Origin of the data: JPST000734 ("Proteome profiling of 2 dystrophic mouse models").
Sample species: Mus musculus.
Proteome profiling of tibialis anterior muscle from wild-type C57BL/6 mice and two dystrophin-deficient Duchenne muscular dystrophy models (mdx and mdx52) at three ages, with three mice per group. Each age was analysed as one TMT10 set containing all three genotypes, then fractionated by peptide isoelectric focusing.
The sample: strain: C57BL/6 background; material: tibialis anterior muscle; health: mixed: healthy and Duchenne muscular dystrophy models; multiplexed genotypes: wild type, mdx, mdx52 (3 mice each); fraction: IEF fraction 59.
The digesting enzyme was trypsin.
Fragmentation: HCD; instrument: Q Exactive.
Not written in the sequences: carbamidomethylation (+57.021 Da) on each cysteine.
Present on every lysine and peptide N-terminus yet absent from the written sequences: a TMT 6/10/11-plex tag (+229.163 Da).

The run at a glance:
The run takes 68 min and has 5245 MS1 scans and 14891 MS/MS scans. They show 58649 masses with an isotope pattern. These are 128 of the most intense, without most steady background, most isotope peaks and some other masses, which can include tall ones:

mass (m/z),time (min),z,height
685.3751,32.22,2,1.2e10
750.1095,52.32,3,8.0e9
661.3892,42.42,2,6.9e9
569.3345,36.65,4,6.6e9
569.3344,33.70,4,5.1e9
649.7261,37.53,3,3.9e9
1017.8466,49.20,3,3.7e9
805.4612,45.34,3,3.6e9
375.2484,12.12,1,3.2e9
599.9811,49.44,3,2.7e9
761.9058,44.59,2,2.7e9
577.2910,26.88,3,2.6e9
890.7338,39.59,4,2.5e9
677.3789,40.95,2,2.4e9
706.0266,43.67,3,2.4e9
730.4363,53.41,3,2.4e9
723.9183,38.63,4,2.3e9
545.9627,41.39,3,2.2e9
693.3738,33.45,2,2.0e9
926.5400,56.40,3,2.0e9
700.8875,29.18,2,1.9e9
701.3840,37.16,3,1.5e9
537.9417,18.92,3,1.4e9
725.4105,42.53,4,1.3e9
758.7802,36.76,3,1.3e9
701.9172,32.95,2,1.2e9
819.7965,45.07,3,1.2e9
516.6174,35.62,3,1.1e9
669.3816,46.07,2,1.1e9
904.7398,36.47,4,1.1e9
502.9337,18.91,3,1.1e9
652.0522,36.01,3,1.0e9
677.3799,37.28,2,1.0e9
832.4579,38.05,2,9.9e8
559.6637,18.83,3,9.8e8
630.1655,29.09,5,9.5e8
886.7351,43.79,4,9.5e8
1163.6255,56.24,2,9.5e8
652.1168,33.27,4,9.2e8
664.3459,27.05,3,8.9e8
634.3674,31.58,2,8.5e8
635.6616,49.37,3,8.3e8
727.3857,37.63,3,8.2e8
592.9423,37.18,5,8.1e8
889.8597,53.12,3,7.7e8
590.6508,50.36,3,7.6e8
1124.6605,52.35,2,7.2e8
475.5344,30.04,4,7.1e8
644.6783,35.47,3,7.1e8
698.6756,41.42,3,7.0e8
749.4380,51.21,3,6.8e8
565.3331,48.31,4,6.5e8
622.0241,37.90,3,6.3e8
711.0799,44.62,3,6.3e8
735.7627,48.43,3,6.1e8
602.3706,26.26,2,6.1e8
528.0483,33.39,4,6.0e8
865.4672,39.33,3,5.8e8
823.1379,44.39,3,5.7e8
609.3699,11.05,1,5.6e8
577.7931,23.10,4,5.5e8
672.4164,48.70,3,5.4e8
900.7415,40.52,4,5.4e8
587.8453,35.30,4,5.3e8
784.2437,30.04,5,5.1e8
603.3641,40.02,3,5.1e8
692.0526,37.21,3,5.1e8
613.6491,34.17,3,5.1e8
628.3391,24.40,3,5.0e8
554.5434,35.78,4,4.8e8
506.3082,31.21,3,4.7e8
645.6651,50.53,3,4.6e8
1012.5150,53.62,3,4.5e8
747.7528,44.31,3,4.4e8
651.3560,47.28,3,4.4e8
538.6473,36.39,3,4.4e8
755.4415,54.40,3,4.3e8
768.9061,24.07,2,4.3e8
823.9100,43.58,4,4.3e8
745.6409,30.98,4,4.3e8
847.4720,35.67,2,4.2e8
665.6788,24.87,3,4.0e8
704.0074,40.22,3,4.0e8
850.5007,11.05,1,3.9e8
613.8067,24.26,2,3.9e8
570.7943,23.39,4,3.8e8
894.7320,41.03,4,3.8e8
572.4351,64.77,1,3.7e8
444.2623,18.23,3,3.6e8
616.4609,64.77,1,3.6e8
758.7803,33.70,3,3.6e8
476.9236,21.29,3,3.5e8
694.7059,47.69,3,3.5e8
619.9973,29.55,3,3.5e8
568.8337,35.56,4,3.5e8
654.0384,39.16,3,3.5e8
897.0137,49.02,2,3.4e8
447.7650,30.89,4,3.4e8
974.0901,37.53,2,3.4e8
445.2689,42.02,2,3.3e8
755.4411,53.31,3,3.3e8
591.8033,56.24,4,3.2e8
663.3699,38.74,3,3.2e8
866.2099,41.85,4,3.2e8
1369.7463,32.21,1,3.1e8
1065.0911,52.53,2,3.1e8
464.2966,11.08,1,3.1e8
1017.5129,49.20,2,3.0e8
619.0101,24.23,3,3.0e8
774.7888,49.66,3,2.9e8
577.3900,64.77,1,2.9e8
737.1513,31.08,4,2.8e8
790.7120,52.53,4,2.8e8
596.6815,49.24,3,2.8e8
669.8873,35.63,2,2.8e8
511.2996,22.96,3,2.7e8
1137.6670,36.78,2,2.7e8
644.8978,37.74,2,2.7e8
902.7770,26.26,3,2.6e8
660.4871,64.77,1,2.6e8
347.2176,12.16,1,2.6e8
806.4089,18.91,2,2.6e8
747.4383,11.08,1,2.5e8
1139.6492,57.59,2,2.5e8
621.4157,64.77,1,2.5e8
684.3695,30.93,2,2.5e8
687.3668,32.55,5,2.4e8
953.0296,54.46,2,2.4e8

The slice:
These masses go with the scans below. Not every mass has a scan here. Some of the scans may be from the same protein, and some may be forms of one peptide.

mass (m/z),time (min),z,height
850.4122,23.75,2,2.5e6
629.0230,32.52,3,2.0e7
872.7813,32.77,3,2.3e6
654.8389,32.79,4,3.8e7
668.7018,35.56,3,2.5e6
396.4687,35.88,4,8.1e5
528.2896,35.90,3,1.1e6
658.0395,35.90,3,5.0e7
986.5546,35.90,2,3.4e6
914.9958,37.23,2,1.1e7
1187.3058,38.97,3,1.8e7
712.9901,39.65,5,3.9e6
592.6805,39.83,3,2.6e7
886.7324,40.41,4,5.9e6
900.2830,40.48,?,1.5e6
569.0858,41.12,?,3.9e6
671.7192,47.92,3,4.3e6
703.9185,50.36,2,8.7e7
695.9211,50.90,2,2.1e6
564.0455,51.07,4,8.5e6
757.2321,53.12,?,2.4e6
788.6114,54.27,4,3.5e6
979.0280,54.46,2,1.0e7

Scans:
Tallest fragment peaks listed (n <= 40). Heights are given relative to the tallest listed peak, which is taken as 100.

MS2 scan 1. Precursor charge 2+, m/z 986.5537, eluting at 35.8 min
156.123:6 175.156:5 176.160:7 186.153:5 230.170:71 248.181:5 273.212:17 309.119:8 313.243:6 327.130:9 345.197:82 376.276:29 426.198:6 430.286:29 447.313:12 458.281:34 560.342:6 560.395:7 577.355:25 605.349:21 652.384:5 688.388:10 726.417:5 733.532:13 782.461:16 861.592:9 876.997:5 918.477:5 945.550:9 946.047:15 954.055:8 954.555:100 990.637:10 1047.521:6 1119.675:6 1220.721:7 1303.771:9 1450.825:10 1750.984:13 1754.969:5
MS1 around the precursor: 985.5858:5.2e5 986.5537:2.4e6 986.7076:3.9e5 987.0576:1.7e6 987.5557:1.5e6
Possible sequences:
1. DIFM(+15.99)TEEQKK: confident, 99%
Peak identities: 376.28 = y1, 733.53 = y2, 861.59 = y3, 990.64 = y4, 1119.68 = y5, 560.34 = y5^2, 1220.72 = y6, 345.20 = b1, 458.28 = b2, 605.35 = b3, 1450.83 = y8-CH4SO, 688.39 = b4-CH4SO, 918.48 = b6-CH4SO, 1047.52 = b7-CH4SO, 430.29 = a2, 577.36 = a3, 954.56 = precursor-CH4SO^2, 230.17 = cleaved tag

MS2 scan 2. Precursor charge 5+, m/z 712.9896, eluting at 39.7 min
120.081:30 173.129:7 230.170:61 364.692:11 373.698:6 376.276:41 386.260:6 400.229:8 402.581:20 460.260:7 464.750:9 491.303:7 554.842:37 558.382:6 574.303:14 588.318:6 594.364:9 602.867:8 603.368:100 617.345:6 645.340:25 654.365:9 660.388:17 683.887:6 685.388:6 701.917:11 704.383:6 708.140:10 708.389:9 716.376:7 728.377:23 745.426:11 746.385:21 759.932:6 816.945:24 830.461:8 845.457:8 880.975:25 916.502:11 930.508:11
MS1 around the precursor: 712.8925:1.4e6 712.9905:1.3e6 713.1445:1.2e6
Possible sequences:
1. TEGGATVTVKDDQVFSM(+15.99)NPPKYDK at M+1: confident, 99%
Peak identities: 376.28 = y1, 491.30 = y2, 654.37 = y3, 554.84 = y5^2, 603.37 = y6^2, 402.58 = y6^3, 660.39 = y7^2, 460.26 = b2, 574.30 = b4, 645.34 = b5, 746.39 = b6, 845.46 = b7, 701.92 = b10^2, 816.95 = b12^2, 880.98 = b13^2, 930.51 = b14^2, 594.36 = y6-H2O^2, 728.38 = b6-H2O, 617.35 = a5, 558.38 = TVK internal, 588.32 = KDD internal, 716.38 = KDDQ internal, 830.46 = PPKYD internal, 120.08 = immonium F, 230.17 = cleaved tag

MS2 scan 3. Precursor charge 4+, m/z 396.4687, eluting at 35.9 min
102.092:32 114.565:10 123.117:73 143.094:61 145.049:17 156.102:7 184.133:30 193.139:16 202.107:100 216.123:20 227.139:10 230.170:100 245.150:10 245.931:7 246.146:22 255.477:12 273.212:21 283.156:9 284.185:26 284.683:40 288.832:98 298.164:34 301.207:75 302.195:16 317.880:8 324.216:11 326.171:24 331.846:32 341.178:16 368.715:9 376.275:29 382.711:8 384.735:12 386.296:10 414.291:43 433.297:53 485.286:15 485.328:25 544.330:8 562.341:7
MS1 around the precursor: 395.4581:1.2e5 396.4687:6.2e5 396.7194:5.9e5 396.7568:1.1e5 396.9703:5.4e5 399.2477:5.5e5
Possible sequences:
1. ALALQQEEGK, carrying a calcium ion in place of two protons (+37.947 Da) at an undetermined site: probable, 90%
Peak identities: 376.28 = y1, 433.30 = y2, 562.34 = y3, 301.21 = b1, 414.29 = b2, 485.33 = b3, 544.33 = y3-H2O, 273.21 = a1, 386.30 = a2, 230.17 = cleaved tag

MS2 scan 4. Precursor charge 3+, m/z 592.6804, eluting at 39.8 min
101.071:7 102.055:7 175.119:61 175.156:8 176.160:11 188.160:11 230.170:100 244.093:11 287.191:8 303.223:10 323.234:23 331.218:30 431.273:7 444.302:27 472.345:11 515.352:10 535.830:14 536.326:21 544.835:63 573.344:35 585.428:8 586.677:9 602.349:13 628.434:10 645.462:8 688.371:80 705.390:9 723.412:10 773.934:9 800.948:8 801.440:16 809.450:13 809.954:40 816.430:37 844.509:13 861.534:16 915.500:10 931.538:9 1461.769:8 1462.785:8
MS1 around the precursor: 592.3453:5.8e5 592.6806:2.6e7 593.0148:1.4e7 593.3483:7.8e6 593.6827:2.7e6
Possible sequences: no confident match

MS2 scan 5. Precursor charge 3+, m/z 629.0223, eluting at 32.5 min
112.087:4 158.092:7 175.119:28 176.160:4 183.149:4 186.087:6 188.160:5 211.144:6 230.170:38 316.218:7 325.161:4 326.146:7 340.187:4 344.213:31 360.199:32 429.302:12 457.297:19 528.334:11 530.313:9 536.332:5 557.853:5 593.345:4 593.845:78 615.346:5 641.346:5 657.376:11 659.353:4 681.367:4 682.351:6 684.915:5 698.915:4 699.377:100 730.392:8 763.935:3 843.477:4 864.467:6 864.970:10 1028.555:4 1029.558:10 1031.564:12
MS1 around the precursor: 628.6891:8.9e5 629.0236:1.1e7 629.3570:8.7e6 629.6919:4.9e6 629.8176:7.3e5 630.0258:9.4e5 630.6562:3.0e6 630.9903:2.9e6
Possible sequences:
1. NIAEGKDPLEGQR: confident, 99%
Peak identities: 175.12 = y1, 360.20 = y3, 699.38 = y6, 344.21 = b1, 457.30 = b2, 528.33 = b3, 657.38 = b4, 536.33 = b6^2, 593.85 = b7^2, 698.92 = b9^2, 158.09 = y1-NH3, 681.37 = y6-H2O, 682.35 = y6-NH3, 316.22 = a1, 429.30 = a2, 183.15 = PL-CO internal, 186.09 = GQ internal, 211.14 = PL internal, 340.19 = PLE internal, 530.31 = GKD internal, 659.35 = EGKD internal, 112.09 = immonium R-NH3, 230.17 = cleaved tag

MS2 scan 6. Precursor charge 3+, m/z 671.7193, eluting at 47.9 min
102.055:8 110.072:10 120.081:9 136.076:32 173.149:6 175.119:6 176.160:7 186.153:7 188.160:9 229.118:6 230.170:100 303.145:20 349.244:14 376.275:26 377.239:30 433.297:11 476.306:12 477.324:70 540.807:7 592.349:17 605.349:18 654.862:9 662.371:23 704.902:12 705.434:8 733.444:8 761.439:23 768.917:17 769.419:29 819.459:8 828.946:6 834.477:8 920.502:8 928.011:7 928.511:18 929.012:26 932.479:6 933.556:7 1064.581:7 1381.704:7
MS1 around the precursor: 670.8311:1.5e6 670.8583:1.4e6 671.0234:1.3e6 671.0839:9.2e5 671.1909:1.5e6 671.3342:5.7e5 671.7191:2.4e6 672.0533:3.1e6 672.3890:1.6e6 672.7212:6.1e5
Possible sequences:
1. FVEGVYRVELDTK: confident, 99%
Peak identities: 376.28 = y1, 477.32 = y2, 592.35 = y3, 705.43 = y4, 834.48 = y5, 704.90 = y10^2, 769.42 = y11^2, 377.24 = b1, 476.31 = b2, 605.35 = b3, 662.37 = b4, 761.44 = b5, 540.81 = b7^2, 654.86 = b9^2, 768.92 = b11^2, 349.24 = a1, 733.44 = a5, 229.12 = VE internal, 102.06 = immonium E, 120.08 = immonium F, 136.08 = immonium Y, 230.17 = cleaved tag

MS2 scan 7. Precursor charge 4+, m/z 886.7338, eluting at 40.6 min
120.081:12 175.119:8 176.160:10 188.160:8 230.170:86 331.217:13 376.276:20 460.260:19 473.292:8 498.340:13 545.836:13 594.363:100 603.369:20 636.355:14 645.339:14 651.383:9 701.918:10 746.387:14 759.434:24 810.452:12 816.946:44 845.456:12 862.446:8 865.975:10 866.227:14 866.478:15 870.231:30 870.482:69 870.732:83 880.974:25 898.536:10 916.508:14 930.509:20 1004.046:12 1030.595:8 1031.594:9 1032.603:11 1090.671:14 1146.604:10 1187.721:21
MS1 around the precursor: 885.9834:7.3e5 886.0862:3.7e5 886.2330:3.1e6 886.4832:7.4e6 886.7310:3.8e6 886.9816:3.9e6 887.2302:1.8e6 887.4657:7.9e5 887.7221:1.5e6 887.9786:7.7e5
Possible sequences:
1. TEGGATVTVKDDQVFSMNPPKYDK: confident, 99%
Peak identities: 376.28 = y1, 603.37 = y6^2, 331.22 = b1, 460.26 = b2, 645.34 = b5, 746.39 = b6, 845.46 = b7, 701.92 = b10^2, 759.43 = b11^2, 816.95 = b12^2, 880.97 = b13^2, 930.51 = b14^2, 1004.05 = b15^2, 473.29 = y2-H2O, 636.36 = y3-H2O, 1090.67 = y5-H2O, 545.84 = y5-H2O^2, 1187.72 = y6-H2O, 594.36 = y6-H2O^2, 651.38 = y7-H2O^2, 120.08 = immonium F, 230.17 = cleaved tag

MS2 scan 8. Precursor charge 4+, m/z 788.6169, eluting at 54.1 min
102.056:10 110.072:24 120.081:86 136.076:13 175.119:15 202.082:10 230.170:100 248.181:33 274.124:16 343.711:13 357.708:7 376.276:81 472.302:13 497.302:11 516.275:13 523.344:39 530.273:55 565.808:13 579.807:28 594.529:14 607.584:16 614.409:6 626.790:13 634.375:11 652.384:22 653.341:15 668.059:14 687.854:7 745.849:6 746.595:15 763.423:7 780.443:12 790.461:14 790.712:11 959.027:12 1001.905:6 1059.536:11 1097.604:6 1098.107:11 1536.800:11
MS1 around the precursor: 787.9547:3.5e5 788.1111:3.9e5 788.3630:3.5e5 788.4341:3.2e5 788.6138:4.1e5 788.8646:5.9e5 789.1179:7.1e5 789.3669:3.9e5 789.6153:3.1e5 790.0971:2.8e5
Possible sequences: no reliable match

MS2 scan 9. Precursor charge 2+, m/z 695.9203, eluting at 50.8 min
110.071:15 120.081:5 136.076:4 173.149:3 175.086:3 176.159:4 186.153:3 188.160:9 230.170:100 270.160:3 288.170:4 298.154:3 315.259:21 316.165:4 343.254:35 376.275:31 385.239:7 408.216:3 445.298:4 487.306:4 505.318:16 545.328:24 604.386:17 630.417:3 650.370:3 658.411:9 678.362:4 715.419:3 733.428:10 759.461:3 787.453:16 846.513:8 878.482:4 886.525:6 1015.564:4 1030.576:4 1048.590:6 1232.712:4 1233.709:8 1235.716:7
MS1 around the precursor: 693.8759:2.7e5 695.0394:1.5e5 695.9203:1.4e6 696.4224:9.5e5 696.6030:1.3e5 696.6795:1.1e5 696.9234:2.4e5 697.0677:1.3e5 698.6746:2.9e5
Possible sequences:
1. LW(+15.99)LEVEK: probable, 90%
Peak identities: 376.28 = y1, 505.32 = y2, 604.39 = y3, 733.43 = y4, 846.51 = y5, 1048.59 = y6, 343.25 = b1, 545.33 = b2, 658.41 = b3, 787.45 = b4, 886.53 = b5, 1015.56 = b6, 487.31 = y2-H2O, 715.42 = y4-H2O, 1030.58 = y6-H2O, 315.26 = a1, 630.42 = a3, 759.46 = a4, 288.17 = W(+15.99)L-CO internal, 316.17 = W(+15.99)L internal, 230.17 = cleaved tag

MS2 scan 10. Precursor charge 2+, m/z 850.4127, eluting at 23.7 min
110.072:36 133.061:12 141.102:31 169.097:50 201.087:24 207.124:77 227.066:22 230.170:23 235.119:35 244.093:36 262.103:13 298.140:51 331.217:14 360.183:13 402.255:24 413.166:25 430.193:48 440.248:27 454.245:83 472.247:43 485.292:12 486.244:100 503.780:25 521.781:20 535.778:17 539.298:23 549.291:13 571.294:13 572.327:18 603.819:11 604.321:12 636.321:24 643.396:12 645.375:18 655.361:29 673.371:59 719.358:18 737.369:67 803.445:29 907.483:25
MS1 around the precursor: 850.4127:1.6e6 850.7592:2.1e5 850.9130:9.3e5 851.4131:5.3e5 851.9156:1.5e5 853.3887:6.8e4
Possible sequences:
1. TAM(+15.99)STPHVAEPAEN: confident, 99%
Peak identities: 133.06 = y1, 262.10 = y2, 430.19 = y4, 331.22 = b1, 402.26 = b2, 549.29 = b3, 636.32 = b4, 737.37 = b5, 486.24 = b7^2, 535.78 = b8^2, 571.29 = b9^2, 244.09 = y2-H2O, 413.17 = y4-NH3, 485.29 = b3-CH4SO, 572.33 = b4-CH4SO, 673.37 = b5-CH4SO, 719.36 = b5-H2O, 907.48 = b7-CH4SO, 298.14 = AEP internal, 110.07 = immonium H, 230.17 = cleaved tag

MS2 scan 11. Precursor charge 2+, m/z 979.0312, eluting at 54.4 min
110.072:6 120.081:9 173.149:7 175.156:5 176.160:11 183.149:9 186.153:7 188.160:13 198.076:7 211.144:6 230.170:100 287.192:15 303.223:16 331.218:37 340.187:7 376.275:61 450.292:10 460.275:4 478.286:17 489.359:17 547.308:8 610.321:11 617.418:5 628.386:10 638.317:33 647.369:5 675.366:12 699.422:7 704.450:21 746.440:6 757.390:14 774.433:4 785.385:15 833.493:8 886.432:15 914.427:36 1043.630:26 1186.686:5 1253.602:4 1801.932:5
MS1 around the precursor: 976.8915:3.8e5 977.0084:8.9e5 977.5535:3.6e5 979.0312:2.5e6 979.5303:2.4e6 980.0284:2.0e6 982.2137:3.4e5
Possible sequences:
1. TFCFEPLESQIK: confident, 99%
Peak identities: 376.28 = y1, 489.36 = y2, 617.42 = y3, 704.45 = y4, 833.49 = y5, 1043.63 = y7, 331.22 = b1, 478.29 = b2, 638.32 = b3, 785.39 = b4, 914.43 = b5, 1253.60 = b8, 460.28 = b2-H2O, 303.22 = a1, 450.29 = a2, 610.32 = a3, 757.39 = a4, 886.43 = a5, 183.15 = PL-CO internal, 211.14 = PL internal, 340.19 = EPL internal, 120.08 = immonium F, 230.17 = cleaved tag

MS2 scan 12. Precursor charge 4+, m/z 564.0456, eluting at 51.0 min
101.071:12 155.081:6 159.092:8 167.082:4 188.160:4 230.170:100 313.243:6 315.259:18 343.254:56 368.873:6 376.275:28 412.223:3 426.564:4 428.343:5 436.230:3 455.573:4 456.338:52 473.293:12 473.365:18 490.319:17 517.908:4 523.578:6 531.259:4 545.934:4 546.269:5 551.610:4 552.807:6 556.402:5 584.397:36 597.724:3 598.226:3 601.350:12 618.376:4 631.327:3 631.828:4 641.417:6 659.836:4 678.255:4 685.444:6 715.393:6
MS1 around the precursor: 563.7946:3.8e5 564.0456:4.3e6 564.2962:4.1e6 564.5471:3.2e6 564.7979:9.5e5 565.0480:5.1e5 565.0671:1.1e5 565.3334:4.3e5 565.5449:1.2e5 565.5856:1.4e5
Possible sequences:
1. IIQTPGLWESENQNK and a calcium ion in place of two protons (+37.947 Da), position not fixed by the fragments: probable, 90%
Peak identities: 376.28 = y1, 490.32 = y2, 618.38 = y3, 343.25 = b1, 456.34 = b2, 584.40 = b3, 685.44 = b4, 473.29 = y2-NH3, 601.35 = y3-NH3, 715.39 = y4-NH3, 315.26 = a1, 428.34 = a2, 556.40 = a3, 155.08 = PG internal, 101.07 = immonium Q, 159.09 = immonium W, 230.17 = cleaved tag

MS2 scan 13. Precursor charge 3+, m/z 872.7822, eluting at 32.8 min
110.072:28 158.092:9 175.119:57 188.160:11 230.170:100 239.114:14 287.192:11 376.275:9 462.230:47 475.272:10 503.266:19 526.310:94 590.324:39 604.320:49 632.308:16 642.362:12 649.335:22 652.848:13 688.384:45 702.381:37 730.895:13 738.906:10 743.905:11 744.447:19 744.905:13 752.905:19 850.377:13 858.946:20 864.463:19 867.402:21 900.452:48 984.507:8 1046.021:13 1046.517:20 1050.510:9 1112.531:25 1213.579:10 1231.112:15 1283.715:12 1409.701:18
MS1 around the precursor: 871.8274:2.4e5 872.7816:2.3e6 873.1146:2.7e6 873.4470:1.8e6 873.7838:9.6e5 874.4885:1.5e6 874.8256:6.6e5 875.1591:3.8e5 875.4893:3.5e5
Possible sequences:
1. GSEEW(+31.99)KPVTPDATSDTHLR: probable, 90%
Peak identities: 175.12 = y1, 526.31 = y4, 900.45 = y8, 1112.53 = y10, 1213.58 = y11, 1409.70 = y13, 287.19 = b1, 503.27 = b3, 632.31 = b4, 850.38 = b5, 604.32 = b6^2, 652.85 = b7^2, 702.38 = b8^2, 752.91 = b9^2, 858.95 = b11^2, 1046.02 = b15^2, 158.09 = y1-NH3, 984.51 = y15-NH3^2, 743.91 = b9-H2O^2, 475.27 = a3, 239.11 = TH internal, 110.07 = immonium H, 230.17 = cleaved tag, 1046.52 = b15^2 13C

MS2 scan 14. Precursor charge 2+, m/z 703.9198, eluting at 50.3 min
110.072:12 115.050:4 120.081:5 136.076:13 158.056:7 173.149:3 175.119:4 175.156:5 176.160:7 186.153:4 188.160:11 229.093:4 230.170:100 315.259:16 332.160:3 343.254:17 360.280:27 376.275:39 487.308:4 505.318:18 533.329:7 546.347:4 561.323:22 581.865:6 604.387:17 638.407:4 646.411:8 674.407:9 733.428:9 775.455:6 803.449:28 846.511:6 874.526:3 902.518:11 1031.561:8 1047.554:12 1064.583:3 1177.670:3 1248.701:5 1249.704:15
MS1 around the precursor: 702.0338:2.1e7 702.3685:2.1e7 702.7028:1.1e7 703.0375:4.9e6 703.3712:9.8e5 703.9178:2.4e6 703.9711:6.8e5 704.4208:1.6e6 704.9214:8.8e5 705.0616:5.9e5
Against scan 9, this peptide measures about 16.00 Da heavier. The peaks in common include scan 9's b1, y1, y2, y3, y4 and y5. Moved by the same mass: scan 9's b2 to 561.32, b3 to 674.41, b4 to 803.45, b5 to 902.52, b6 to 1031.56.
Possible sequences:
1. LW(+31.99)LEVEK: probable, 90%
Peak identities: 376.28 = y1, 505.32 = y2, 604.39 = y3, 733.43 = y4, 846.51 = y5, 1064.58 = y6, 343.25 = b1, 561.32 = b2, 674.41 = b3, 803.45 = b4, 902.52 = b5, 1031.56 = b6, 487.31 = y2-H2O, 1047.55 = y6-NH3, 315.26 = a1, 533.33 = a2, 646.41 = a3, 775.46 = a4, 874.53 = a5, 332.16 = W(+31.99)L internal, 230.17 = cleaved tag

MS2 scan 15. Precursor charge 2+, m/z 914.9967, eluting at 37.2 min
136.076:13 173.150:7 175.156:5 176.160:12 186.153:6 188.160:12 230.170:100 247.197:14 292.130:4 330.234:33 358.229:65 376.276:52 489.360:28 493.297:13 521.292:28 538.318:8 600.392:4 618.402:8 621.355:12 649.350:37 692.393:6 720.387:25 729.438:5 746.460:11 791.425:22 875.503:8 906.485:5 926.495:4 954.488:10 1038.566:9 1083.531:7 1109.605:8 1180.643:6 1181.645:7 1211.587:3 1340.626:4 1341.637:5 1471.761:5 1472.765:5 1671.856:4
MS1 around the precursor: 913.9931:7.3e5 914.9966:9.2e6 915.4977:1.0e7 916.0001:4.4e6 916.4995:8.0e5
Possible sequences:
1. QYQAAYEQELK: confident, 99%
Peak identities: 376.28 = y1, 489.36 = y2, 618.40 = y3, 746.46 = y4, 875.50 = y5, 1038.57 = y6, 1109.61 = y7, 1180.64 = y8, 1471.76 = y10, 358.23 = b1, 521.29 = b2, 649.35 = b3, 720.39 = b4, 791.43 = b5, 954.49 = b6, 1083.53 = b7, 1211.59 = b8, 1340.63 = b9, 600.39 = y3-H2O, 729.44 = y4-NH3, 330.23 = a1, 493.30 = a2, 621.36 = a3, 692.39 = a4, 926.50 = a6, 906.49 = precursor-NH3^2, 292.13 = YQ internal, 136.08 = immonium Y, 230.17 = cleaved tag, 1181.65 = y8 13C, 1341.64 = b9 13C, 1472.77 = y10 13C

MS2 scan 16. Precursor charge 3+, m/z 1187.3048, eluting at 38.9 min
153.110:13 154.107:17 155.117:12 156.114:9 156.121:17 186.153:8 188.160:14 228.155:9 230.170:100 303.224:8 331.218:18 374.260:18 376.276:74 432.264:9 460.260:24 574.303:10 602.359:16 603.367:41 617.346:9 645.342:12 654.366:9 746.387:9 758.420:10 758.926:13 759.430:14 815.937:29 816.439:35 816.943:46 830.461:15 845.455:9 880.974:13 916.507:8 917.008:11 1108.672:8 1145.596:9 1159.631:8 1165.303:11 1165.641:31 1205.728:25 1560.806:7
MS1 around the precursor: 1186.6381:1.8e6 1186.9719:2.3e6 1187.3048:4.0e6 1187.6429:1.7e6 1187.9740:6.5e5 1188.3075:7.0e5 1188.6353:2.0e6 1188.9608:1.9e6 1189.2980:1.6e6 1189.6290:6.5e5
Compared with scan 7, this peptide measures about 15.99 Da heavier. Shared peaks include scan 7's b5, b6, b7, b11^2, b12^2, b13^2, y1 and y6^2.
Possible sequences:
1. TEGGATVTVKDDQVFSM(+15.99)NPPKYDK: confident, 99%
Peak identities: 376.28 = y1, 654.37 = y3, 1108.67 = y5, 1205.73 = y6, 603.37 = y6^2, 331.22 = b1, 460.26 = b2, 574.30 = b4, 645.34 = b5, 746.39 = b6, 845.46 = b7, 759.43 = b11^2, 816.94 = b12^2, 880.97 = b13^2, 303.22 = a1, 432.26 = a2, 617.35 = a5, 830.46 = PPKYD internal, 230.17 = cleaved tag

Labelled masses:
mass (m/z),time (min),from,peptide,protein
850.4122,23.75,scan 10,TAM(+15.99)STPHVAEPAEN,Msn
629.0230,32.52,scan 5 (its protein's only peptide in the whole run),NIAEGKDPLEGQR,Aip (rests on one peptide)
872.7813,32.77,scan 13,GSEEW(+31.99)KPVTPDATSDTHLR,Myom3
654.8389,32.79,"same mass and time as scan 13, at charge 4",GSEEW(+31.99)KPVTPDATSDTHLR,Myom3
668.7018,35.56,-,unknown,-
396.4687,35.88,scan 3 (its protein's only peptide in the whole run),ALALQQEEGK with a calcium ion in place of two protons (+37.947 Da); the site is not settled,Bcs1l (rests on one peptide)
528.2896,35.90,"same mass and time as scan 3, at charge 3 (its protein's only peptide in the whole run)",ALALQQEEGK with a calcium ion in place of two protons (+37.947 Da) (unlocalised),Bcs1l (rests on one peptide)
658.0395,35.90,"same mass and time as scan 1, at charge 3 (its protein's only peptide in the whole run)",DIFM(+15.99)TEEQKK,Scn10a (or a close relative) (rests on one peptide)
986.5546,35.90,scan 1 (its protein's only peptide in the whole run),DIFM(+15.99)TEEQKK,Scn10a (or a close relative) (rests on one peptide)
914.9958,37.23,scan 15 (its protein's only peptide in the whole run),QYQAAYEQELK,Anxa3 (rests on one peptide)
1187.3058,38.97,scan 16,TEGGATVTVKDDQVFSM(+15.99)NPPKYDK,Myh4
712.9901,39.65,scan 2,TEGGATVTVKDDQVFSM(+15.99)NPPKYDK at M+1,Myh4
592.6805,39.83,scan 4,unknown,-
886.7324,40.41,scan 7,TEGGATVTVKDDQVFSMNPPKYDK,Myh4
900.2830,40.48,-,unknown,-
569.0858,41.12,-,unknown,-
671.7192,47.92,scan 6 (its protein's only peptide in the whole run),FVEGVYRVELDTK,Ttr (rests on one peptide)
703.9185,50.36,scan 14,LW(+31.99)LEVEK,Myom3
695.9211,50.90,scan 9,LW(+15.99)LEVEK,Myom3
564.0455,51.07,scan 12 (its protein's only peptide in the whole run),IIQTPGLWESENQNK + a calcium ion in place of two protons (+37.947 Da) (site open),Rab18 (rests on one peptide)
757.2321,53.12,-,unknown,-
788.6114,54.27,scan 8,unknown,-
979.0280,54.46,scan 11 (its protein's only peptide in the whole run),TFCFEPLESQIK,Uba6 (rests on one peptide)

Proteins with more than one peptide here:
- Scans 9, 13 and 14: 2 peptides of Myomesin-3 (Myom3, A2ABU4). These scans cover residues 846-864 and 1026-1032 of its 1439 residues.